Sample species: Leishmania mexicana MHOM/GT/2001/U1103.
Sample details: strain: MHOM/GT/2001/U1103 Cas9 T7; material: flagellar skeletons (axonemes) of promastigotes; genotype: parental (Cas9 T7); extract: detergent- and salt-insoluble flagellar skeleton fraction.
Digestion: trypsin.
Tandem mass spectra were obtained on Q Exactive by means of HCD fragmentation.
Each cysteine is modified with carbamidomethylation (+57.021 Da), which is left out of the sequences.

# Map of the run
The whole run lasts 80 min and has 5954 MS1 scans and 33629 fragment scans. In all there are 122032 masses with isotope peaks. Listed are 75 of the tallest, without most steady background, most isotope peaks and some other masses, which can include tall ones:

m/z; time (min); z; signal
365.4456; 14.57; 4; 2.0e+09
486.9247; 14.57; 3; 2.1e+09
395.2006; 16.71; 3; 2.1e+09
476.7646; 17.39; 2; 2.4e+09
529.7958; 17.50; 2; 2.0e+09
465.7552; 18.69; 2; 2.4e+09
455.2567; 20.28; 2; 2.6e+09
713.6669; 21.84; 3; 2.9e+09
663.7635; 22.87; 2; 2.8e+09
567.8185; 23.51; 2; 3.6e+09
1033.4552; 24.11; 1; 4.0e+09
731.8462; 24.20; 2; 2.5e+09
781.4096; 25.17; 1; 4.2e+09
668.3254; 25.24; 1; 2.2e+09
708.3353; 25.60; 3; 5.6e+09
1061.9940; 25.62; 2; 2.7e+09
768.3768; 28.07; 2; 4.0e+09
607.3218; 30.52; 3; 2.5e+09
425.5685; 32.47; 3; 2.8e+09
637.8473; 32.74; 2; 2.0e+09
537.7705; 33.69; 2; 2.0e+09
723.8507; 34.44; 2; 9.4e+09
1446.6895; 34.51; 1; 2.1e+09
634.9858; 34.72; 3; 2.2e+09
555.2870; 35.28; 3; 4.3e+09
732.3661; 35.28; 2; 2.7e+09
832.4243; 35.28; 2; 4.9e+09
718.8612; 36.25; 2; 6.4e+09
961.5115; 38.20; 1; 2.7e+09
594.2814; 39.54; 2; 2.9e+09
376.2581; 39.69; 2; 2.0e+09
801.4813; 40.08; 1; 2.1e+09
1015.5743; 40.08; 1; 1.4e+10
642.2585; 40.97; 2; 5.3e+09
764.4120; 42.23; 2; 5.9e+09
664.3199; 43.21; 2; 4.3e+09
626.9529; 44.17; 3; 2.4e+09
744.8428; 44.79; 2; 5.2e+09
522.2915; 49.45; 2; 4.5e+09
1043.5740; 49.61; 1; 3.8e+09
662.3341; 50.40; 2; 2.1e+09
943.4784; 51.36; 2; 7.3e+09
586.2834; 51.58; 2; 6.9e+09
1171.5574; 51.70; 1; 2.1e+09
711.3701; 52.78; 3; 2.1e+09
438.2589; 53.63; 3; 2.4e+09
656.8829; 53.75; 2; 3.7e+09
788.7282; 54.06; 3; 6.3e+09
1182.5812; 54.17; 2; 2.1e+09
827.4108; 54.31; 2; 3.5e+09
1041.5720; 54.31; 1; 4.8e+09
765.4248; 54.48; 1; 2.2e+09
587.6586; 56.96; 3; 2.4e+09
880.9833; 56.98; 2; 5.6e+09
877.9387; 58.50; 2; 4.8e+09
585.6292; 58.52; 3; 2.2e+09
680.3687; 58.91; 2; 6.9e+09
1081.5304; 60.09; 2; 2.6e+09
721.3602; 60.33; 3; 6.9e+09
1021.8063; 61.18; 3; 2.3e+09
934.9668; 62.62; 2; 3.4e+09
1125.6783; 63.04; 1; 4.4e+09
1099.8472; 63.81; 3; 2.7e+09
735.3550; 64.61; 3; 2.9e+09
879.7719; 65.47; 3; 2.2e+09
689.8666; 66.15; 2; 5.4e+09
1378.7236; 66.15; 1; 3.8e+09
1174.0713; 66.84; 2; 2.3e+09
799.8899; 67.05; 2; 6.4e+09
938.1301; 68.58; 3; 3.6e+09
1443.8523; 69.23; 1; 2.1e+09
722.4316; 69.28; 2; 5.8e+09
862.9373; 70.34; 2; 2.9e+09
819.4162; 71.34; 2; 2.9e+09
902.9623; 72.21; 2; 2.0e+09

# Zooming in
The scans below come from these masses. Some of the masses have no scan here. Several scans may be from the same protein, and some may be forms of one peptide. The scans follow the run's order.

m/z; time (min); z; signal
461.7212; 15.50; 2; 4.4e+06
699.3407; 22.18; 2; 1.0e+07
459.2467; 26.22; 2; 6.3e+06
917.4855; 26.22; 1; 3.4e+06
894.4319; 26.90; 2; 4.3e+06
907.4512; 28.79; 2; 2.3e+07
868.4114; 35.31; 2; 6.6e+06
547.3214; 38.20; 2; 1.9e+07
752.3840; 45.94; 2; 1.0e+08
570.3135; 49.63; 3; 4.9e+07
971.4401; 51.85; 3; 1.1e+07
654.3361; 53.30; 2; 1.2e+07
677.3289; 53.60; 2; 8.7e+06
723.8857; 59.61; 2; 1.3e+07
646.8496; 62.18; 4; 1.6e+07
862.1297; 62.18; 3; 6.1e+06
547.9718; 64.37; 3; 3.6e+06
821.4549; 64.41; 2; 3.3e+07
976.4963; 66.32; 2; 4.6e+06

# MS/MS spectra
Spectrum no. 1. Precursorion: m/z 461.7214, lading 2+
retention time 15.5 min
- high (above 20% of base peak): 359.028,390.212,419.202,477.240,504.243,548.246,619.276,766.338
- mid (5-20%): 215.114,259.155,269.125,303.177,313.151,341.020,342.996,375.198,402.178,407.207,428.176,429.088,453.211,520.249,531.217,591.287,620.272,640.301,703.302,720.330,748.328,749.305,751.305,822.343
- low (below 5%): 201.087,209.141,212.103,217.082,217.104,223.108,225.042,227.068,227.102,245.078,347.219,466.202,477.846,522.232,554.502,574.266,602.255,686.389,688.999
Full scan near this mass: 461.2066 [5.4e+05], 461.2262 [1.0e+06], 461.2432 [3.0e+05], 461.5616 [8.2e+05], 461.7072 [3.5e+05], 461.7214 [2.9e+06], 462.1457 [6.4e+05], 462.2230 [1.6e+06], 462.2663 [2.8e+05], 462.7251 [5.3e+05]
First choice: RFDEAER
Certainty: 99%
Labelled peaks: y3 = 375.198 | b3-NH3 = 402.178 | b3 = 419.202 | precursor-NH3++ = 453.211 | y4 = 504.243 | a4 = 520.249 | b4-NH3 = 531.217 | b4 = 548.246 | a5 = 591.287 | b5-NH3 = 602.255 | b5 = 619.276 | a6 = 720.330 | b6 = 748.328 | y6-NH3 = 749.305 | y6 = 766.338

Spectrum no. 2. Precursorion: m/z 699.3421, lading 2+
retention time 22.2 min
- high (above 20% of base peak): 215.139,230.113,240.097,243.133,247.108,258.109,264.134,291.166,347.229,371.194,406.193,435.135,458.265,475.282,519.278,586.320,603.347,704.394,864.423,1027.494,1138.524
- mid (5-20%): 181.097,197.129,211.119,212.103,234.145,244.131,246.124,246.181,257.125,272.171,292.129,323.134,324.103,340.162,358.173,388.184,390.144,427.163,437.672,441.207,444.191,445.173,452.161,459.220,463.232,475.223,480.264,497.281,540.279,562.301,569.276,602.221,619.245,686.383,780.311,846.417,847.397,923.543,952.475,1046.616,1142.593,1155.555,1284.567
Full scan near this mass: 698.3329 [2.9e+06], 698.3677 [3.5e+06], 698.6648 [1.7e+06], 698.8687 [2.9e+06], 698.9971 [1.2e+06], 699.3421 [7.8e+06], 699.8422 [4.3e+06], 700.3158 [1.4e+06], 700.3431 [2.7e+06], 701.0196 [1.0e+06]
First choice: LEQYCTQQTVK
Certainty: 99%
Labelled peaks: int TQ-H2O = 212.103 | a2 = 215.139 | int TQ = 230.113 | int EQ-H2O = 240.097 | b2 = 243.133 | y2 = 246.181 | int QQ = 257.125 | int EQ = 258.109 | int QY-CO = 264.134 | int QY = 292.129 | int YC = 324.103 | int TQQ-H2O = 340.162 | y3 = 347.229 | int TQQ = 358.173 | b3 = 371.194 | int CTQ = 390.144 | int QYC = 452.161 | y4-NH3 = 458.265 | int TQQT = 459.220 | y4 = 475.282 | y9-H2O++ = 569.276 | y5-NH3 = 586.320 | y5 = 603.347 | y6-H2O = 686.383 | y6 = 704.394 | y7-H2O = 846.417 | y7-NH3 = 847.397 | y7 = 864.423 | y8 = 1027.494 | y9-NH3 = 1138.524 | y9 = 1155.555 | y10 = 1284.567

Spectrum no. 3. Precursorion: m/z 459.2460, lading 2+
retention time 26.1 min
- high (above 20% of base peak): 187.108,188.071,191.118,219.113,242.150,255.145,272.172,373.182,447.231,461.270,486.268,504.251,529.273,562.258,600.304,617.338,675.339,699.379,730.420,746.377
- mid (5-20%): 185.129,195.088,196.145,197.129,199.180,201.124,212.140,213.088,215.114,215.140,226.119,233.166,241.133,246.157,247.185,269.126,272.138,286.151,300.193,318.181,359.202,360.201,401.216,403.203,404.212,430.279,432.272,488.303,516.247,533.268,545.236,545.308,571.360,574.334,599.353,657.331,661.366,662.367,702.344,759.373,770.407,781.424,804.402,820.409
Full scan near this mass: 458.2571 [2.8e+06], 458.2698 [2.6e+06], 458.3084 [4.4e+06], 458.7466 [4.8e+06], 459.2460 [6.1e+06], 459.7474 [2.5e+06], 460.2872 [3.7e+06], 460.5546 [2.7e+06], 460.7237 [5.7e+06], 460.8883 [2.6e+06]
First choice: AFVAAGEPR
Certainty: 98%
Labelled peaks: a2 = 191.118 | b2 = 219.113 | int VAA = 242.150 | y2-NH3 = 255.145 | y2 = 272.172 | b3 = 318.181 | y3 = 401.216 | y5 = 529.273 | y6 = 600.304 | y7 = 699.379

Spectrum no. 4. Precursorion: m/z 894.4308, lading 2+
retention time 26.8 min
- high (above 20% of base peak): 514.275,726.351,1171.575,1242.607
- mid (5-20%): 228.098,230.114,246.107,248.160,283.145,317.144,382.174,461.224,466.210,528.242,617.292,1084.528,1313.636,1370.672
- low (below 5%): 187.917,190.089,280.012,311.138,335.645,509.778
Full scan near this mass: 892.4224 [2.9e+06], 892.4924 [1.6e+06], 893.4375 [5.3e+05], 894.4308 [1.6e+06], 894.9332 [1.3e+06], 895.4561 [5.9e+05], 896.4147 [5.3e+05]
First choice: SSAATGAASSSALPDGPGQR
Certainty: 90%
Labelled peaks: b3-H2O = 228.098 | int SAA = 230.114 | b3 = 246.107 | b4 = 317.144 | y5 = 514.275 | b7-H2O = 528.242 | b8 = 617.292 | y7 = 726.351 | y11 = 1084.528 | y12 = 1171.575 | y13 = 1242.607 | y14 = 1313.636 | y15 = 1370.672

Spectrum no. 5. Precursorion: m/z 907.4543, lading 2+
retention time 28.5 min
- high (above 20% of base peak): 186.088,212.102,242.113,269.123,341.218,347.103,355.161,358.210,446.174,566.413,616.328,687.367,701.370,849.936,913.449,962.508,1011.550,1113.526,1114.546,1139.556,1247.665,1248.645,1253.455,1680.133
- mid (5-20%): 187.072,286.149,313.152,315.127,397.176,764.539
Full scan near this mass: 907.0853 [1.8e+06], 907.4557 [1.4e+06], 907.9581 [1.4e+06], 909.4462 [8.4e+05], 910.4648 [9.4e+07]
First choice: DACVLVSRPDAAQQQR
Certainty: 90%
Labelled peaks: b2 = 187.072 | y2-NH3 = 286.149 | b3 = 347.103 | int PDAA = 355.161 | b4 = 446.174 | y6 = 701.370 | y15++ = 849.936 | y8 = 913.449 | b10 = 1113.526 | y10-NH3 = 1139.556

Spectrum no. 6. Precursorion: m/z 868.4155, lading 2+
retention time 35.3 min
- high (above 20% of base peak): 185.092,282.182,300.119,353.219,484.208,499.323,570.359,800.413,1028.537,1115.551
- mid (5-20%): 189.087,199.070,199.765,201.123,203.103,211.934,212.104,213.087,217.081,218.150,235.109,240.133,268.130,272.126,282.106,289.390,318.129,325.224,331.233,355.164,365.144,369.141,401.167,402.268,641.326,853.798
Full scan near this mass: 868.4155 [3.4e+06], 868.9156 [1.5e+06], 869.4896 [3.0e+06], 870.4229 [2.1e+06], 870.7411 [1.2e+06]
First choice: TSETTTSDIDDAPALAK
Certainty: 99%
Labelled peaks: int TT-H2O = 185.092 | b2 = 189.087 | int SE-H2O = 199.070 | y2-NH3 = 201.123 | int TT = 203.103 | int SE = 217.081 | y2 = 218.150 | int APA = 240.133 | int PAL = 282.182 | b3-H2O = 300.119 | b3 = 318.129 | y3 = 331.233 | int APAL = 353.219 | b4-H2O = 401.167 | y4 = 402.268 | y5 = 499.323 | y6 = 570.359 | y8 = 800.413 | y11 = 1115.551

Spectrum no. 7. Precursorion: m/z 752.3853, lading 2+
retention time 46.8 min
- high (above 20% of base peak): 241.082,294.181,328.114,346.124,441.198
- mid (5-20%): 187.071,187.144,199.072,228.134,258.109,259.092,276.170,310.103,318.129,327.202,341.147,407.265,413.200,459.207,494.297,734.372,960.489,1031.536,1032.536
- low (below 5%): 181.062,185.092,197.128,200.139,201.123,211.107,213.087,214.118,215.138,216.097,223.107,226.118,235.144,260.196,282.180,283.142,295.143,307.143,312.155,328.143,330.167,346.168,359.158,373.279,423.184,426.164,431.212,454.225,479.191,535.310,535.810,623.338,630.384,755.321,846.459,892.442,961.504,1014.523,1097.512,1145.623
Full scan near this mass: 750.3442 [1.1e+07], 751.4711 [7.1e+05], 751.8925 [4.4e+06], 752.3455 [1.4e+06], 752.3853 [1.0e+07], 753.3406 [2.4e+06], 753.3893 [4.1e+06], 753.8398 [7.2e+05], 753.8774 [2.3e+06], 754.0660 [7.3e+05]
First choice: DAATLANTDEQLLK at M+1
Certainty: 85%
Labelled peaks: b2 = 187.071 | b3 = 258.109 | y2 = 260.196 | b4-H2O = 341.147 | b4 = 359.158 | y3 = 373.279 | b5-H2O = 454.225 | y11++ = 623.338 | y5 = 630.384 | y7 = 846.459 | y8 = 960.489 | y9-NH3 = 1014.523 | y9 = 1031.536 | y9 isotope = 1032.536

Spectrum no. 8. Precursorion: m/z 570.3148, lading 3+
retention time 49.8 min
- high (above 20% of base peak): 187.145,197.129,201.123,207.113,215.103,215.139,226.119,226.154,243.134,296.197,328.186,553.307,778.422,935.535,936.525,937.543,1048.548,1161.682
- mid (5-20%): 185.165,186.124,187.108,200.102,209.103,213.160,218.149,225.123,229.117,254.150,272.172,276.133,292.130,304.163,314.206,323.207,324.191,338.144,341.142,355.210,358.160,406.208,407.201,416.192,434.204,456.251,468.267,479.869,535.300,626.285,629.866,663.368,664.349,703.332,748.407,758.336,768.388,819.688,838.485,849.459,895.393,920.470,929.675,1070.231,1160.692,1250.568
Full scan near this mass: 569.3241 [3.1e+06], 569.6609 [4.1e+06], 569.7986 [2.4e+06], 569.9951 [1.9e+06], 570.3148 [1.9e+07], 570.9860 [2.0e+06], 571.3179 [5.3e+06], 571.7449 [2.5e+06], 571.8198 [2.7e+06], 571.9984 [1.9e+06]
First choice: LTVLSFGAAAPQPTHAK
Certainty: 90%
Labelled peaks: int VL-CO = 185.165 | a2 = 187.145 | b2-H2O = 197.129 | int GAA = 200.102 | y2-NH3 = 201.123 | int HA = 209.103 | int VL = 213.160 | b2 = 215.139 | y2 = 218.149 | int PQ = 226.119 | int FGA = 276.133 | int SFG = 292.130 | b3-H2O = 296.197 | b3 = 314.206 | y3 = 355.210 | int PTHA = 407.201 | y4 = 456.251 | y5-H2O = 535.300 | y5 = 553.307 | y6-H2O = 663.368 | y6-NH3 = 664.349 | y7 = 778.422 | y8 = 849.459 | y11 = 1048.548

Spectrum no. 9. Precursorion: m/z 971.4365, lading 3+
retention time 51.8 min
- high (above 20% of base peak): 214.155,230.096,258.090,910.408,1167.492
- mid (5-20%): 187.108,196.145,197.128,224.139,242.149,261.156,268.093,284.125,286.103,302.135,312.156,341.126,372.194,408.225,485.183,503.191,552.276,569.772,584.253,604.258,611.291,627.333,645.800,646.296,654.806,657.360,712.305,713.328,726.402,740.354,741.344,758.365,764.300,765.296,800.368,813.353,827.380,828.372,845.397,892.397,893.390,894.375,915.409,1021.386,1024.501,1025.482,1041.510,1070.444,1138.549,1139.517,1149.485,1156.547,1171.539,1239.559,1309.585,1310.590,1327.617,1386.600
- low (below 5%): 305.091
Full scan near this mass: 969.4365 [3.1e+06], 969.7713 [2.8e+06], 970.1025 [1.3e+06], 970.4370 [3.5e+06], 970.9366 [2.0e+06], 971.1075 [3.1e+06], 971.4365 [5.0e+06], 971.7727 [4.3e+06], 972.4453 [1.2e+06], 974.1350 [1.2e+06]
First choice: QIFMTHSPVDTSVDSVPCPTCGSFNK at M+1
Certainty: 99%
Labelled peaks: int SV = 187.108 | int PV = 197.128 | a2 = 214.155 | b2-H2O = 224.139 | int PC-CO = 230.096 | b2 = 242.149 | int PC = 258.090 | y2 = 261.156 | int SVD-H2O = 284.125 | int SVD = 302.135 | int CGS = 305.091 | int PVD = 312.156 | b3-NH3 = 372.194 | y3 = 408.225 | int PTCGS = 503.191 | y5 = 552.276 | b10-H2O++ = 569.772 | y10++ = 584.253 | y6 = 712.305 | b6-H2O = 740.354 | b6-NH3 = 741.344 | b6 = 758.365 | y7 = 813.353 | b7-H2O = 827.380 | b7-NH3 = 828.372 | b7 = 845.397 | y8-H2O = 892.397 | y8-NH3 = 893.390 | y8 = 910.408 | b9-NH3 = 1024.501 | b9 = 1041.510 | y9 = 1070.444 | b10-NH3 = 1139.517 | y10-H2O = 1149.485 | b10 = 1156.547 | y10 = 1167.492

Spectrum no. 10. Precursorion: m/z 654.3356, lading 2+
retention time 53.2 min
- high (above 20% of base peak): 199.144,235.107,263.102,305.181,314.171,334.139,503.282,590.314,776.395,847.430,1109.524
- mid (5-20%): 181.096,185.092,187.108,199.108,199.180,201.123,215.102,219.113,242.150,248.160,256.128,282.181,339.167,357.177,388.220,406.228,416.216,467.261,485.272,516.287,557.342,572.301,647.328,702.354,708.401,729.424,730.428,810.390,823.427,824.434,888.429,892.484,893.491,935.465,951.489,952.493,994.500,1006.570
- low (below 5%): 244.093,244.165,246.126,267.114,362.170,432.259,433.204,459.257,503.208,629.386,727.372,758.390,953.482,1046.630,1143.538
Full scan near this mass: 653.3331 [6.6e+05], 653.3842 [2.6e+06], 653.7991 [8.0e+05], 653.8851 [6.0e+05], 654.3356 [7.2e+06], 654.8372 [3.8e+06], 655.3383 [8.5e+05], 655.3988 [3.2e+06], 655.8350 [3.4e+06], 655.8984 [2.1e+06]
First choice: VVDFAWSPTGTK
Certainty: 99%
Labelled peaks: int PT-H2O = 181.096 | int SP = 185.092 | int VD-CO = 187.108 | int PT = 199.108 | b2 = 199.144 | int VD = 215.102 | int FA = 219.113 | int DF-CO = 235.107 | y2 = 248.160 | int PTG = 256.128 | int DF = 263.102 | y3 = 305.181 | b3 = 314.171 | int DFA = 334.139 | int PTGT = 357.177 | int VDF = 362.170 | y4-H2O = 388.220 | y4 = 406.228 | int VDFA = 433.204 | y5-H2O = 485.272 | y5 = 503.282 | y6-H2O = 572.301 | y6 = 590.314 | y7 = 776.395 | y8 = 847.430 | y9 = 994.500 | y10 = 1109.524 | b11-H2O = 1143.538

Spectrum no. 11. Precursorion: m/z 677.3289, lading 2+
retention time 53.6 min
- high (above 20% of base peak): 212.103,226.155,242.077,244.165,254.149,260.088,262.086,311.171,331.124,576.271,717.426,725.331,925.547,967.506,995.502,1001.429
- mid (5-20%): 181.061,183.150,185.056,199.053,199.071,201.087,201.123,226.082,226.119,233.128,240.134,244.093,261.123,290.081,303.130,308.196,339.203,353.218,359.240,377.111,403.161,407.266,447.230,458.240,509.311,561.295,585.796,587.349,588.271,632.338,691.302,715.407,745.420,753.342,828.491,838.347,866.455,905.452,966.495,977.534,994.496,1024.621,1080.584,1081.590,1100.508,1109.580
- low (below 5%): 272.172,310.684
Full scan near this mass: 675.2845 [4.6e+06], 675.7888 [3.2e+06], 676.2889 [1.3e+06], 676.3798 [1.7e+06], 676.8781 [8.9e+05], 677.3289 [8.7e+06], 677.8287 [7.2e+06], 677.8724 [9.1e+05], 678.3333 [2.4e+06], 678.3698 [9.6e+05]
First choice: CESPYPNVFLK
Certainty: 40%
Labelled peaks: a2 = 262.086 | b2 = 290.081 | b3 = 377.111 | y3 = 407.266 | y6 = 717.426 | y8 = 977.534

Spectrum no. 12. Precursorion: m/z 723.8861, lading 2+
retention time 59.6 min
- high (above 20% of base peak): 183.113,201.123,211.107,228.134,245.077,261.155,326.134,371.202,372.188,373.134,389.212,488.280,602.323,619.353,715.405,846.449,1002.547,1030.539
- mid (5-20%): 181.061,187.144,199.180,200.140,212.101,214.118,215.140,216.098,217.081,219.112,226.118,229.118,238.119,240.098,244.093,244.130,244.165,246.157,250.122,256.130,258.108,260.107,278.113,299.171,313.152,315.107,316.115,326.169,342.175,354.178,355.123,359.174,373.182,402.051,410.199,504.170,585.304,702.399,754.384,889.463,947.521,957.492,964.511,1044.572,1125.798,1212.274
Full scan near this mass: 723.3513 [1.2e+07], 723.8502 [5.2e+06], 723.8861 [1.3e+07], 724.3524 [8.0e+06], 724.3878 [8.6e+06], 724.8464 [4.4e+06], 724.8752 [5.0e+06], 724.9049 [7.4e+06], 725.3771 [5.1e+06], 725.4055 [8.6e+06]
First choice: unidentified
Part of the spectrum fits: EVDEQMLNVQNK, 2+, precursor 723.85. Ions: b2 = 229.118 | y2 = 261.155 | y3 = 389.212 | y4 = 488.280 | y5 = 602.323 | y6 = 715.405 | y7 = 846.449

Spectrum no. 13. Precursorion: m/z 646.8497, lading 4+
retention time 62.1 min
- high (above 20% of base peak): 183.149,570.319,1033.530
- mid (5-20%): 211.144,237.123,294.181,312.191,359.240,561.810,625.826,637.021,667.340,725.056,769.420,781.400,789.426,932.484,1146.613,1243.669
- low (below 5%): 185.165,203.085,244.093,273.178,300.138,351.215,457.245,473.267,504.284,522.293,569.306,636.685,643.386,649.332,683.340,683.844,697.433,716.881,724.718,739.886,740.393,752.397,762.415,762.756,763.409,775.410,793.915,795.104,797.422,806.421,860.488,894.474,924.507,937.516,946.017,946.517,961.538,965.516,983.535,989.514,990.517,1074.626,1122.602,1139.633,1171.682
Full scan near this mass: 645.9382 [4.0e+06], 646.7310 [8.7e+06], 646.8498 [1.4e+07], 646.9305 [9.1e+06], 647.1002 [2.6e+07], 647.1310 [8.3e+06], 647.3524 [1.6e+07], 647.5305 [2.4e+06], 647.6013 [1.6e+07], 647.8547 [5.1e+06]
First choice: MAPLTYPTVSLRDPPRPFADLAR
Certainty: 90%
Labelled peaks: b2 = 203.085 | int PLT-H2O = 294.181 | b3 = 300.138 | int PLT = 312.191 | int PPR = 351.215 | y3 = 359.240 | y4-NH3 = 457.245 | y8++ = 473.267 | y10-NH3++ = 561.810 | y10++ = 570.319 | y17+++ = 636.685 | y17+++ isotope = 637.021 | y19+++ = 724.718 | y7 = 789.426 | y14-NH3++ = 797.422 | y17-NH3++ = 946.017 | y17-NH3++ isotope = 946.517 | y10-NH3 = 1122.602 | y10 = 1139.633

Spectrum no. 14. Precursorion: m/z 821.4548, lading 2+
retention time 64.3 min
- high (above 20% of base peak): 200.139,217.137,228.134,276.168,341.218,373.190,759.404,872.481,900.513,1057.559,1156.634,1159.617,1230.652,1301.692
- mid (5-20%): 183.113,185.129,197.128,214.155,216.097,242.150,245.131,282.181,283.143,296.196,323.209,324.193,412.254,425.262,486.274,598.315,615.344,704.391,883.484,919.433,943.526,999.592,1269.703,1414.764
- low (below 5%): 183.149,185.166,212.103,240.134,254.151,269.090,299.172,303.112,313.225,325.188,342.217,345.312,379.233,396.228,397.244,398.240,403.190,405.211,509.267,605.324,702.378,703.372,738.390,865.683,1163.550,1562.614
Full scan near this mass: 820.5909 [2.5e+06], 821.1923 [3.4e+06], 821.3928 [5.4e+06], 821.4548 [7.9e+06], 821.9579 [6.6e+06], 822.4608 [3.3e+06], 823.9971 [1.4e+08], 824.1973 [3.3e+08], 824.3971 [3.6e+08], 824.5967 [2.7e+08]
First choice: MIQLVNAIGSPLETR
Certainty: 99%
Labelled peaks: a2 = 217.137 | int AIG = 242.150 | b2 = 245.131 | y2 = 276.168 | int NAI = 299.172 | int QLV = 341.218 | b3 = 373.190 | int LVNA = 398.240 | y3 = 405.211 | b4 = 486.274 | y5-NH3 = 598.315 | y5 = 615.344 | y6 = 702.378 | y7 = 759.404 | y8 = 872.481 | y9 = 943.526 | y10 = 1057.559 | y11 = 1156.634 | y12 = 1269.703

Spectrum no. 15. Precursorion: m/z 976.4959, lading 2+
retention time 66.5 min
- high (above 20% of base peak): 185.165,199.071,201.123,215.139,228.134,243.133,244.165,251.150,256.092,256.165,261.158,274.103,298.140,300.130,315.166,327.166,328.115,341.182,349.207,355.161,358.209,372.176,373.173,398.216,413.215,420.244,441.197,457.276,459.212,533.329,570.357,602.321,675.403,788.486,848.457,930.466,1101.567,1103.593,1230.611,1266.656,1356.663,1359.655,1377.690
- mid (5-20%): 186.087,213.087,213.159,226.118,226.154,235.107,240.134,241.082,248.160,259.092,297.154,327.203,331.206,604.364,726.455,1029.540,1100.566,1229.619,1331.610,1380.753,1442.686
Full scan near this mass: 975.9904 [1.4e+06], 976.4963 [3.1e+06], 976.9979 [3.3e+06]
First choice: LEESVQYADELAALATTK
Certainty: 99%
Labelled peaks: a2 = 215.139 | b2 = 243.133 | y2 = 248.160 | int LAA = 256.165 | int SVQ-H2O = 297.154 | int SVQ = 315.166 | int AALA = 327.203 | y3 = 349.207 | b3 = 372.176 | y4 = 420.244 | b4-H2O = 441.197 | b4 = 459.212 | y5 = 533.329 | y6 = 604.364 | y7 = 675.403 | y8 = 788.486 | y11 = 1103.593 | y12 = 1266.656 | b12-NH3 = 1331.610 | y13-NH3 = 1377.690

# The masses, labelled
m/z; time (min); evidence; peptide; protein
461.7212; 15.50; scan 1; RFDEAER; Uncharacterized protein (E9AMI9)
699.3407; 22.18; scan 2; LEQYCTQQTVK; Uncharacterized protein (E9B1S1)
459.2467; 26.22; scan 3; AFVAAGEPR; Uncharacterized protein (E9AMI9)
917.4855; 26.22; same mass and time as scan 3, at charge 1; AFVAAGEPR; Uncharacterized protein (E9AMI9)
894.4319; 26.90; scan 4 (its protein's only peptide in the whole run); SSAATGAASSSALPDGPGQR; SCD domain-containing protein (E9ASS9) (rests on one peptide)
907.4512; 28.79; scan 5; DACVLVSRPDAAQQQR; Uncharacterized protein (E9AMI9)
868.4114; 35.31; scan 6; TSETTTSDIDDAPALAK; Uncharacterized protein (E9B1S1)
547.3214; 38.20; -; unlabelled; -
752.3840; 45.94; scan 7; DAATLANTDEQLLK at M+1; Uncharacterized protein (E9B1S1)
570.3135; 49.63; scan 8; LTVLSFGAAAPQPTHAK; Uncharacterized protein (E9B1S1)
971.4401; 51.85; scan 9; QIFMTHSPVDTSVDSVPCPTCGSFNK at M+1; Uncharacterized protein (E9AMI9)
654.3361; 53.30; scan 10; VVDFAWSPTGTK; Uncharacterized protein (E9AMI9)
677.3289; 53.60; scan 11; CESPYPNVFLK (only a guess); Uncharacterized protein (E9B1S1), if the peptide is right
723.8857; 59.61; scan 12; unlabelled; -
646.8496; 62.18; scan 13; MAPLTYPTVSLRDPPRPFADLAR; Uncharacterized protein (E9AMI9)
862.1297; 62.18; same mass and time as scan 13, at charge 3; MAPLTYPTVSLRDPPRPFADLAR; Uncharacterized protein (E9AMI9)
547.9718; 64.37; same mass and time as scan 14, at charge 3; MIQLVNAIGSPLETR; Uncharacterized protein (E9AMI9)
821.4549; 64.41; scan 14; MIQLVNAIGSPLETR; Uncharacterized protein (E9AMI9)
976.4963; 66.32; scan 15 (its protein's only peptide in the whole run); LEESVQYADELAALATTK; Alpha-1,3/1,6-mannosyltransferase ALG2 (E9B528) (rests on one peptide)

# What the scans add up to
- Scans 1, 3, 5, 9, 10, 13 and 14: 7 peptides of Uncharacterized protein (LMXM_08_1190, E9AMI9). These scans cover residues 112-123, 376-406, 732-738, 855-863 and 1134-1182 of its 1247 residues.
- Scans 2, 6, 7 and 8: 4 peptides of Uncharacterized protein (LMXM_30_1230, E9B1S1). These scans cover residues 9-25, 105-115, 438-454 and 621-634 of its 899 residues. Scan 11 may belong here too.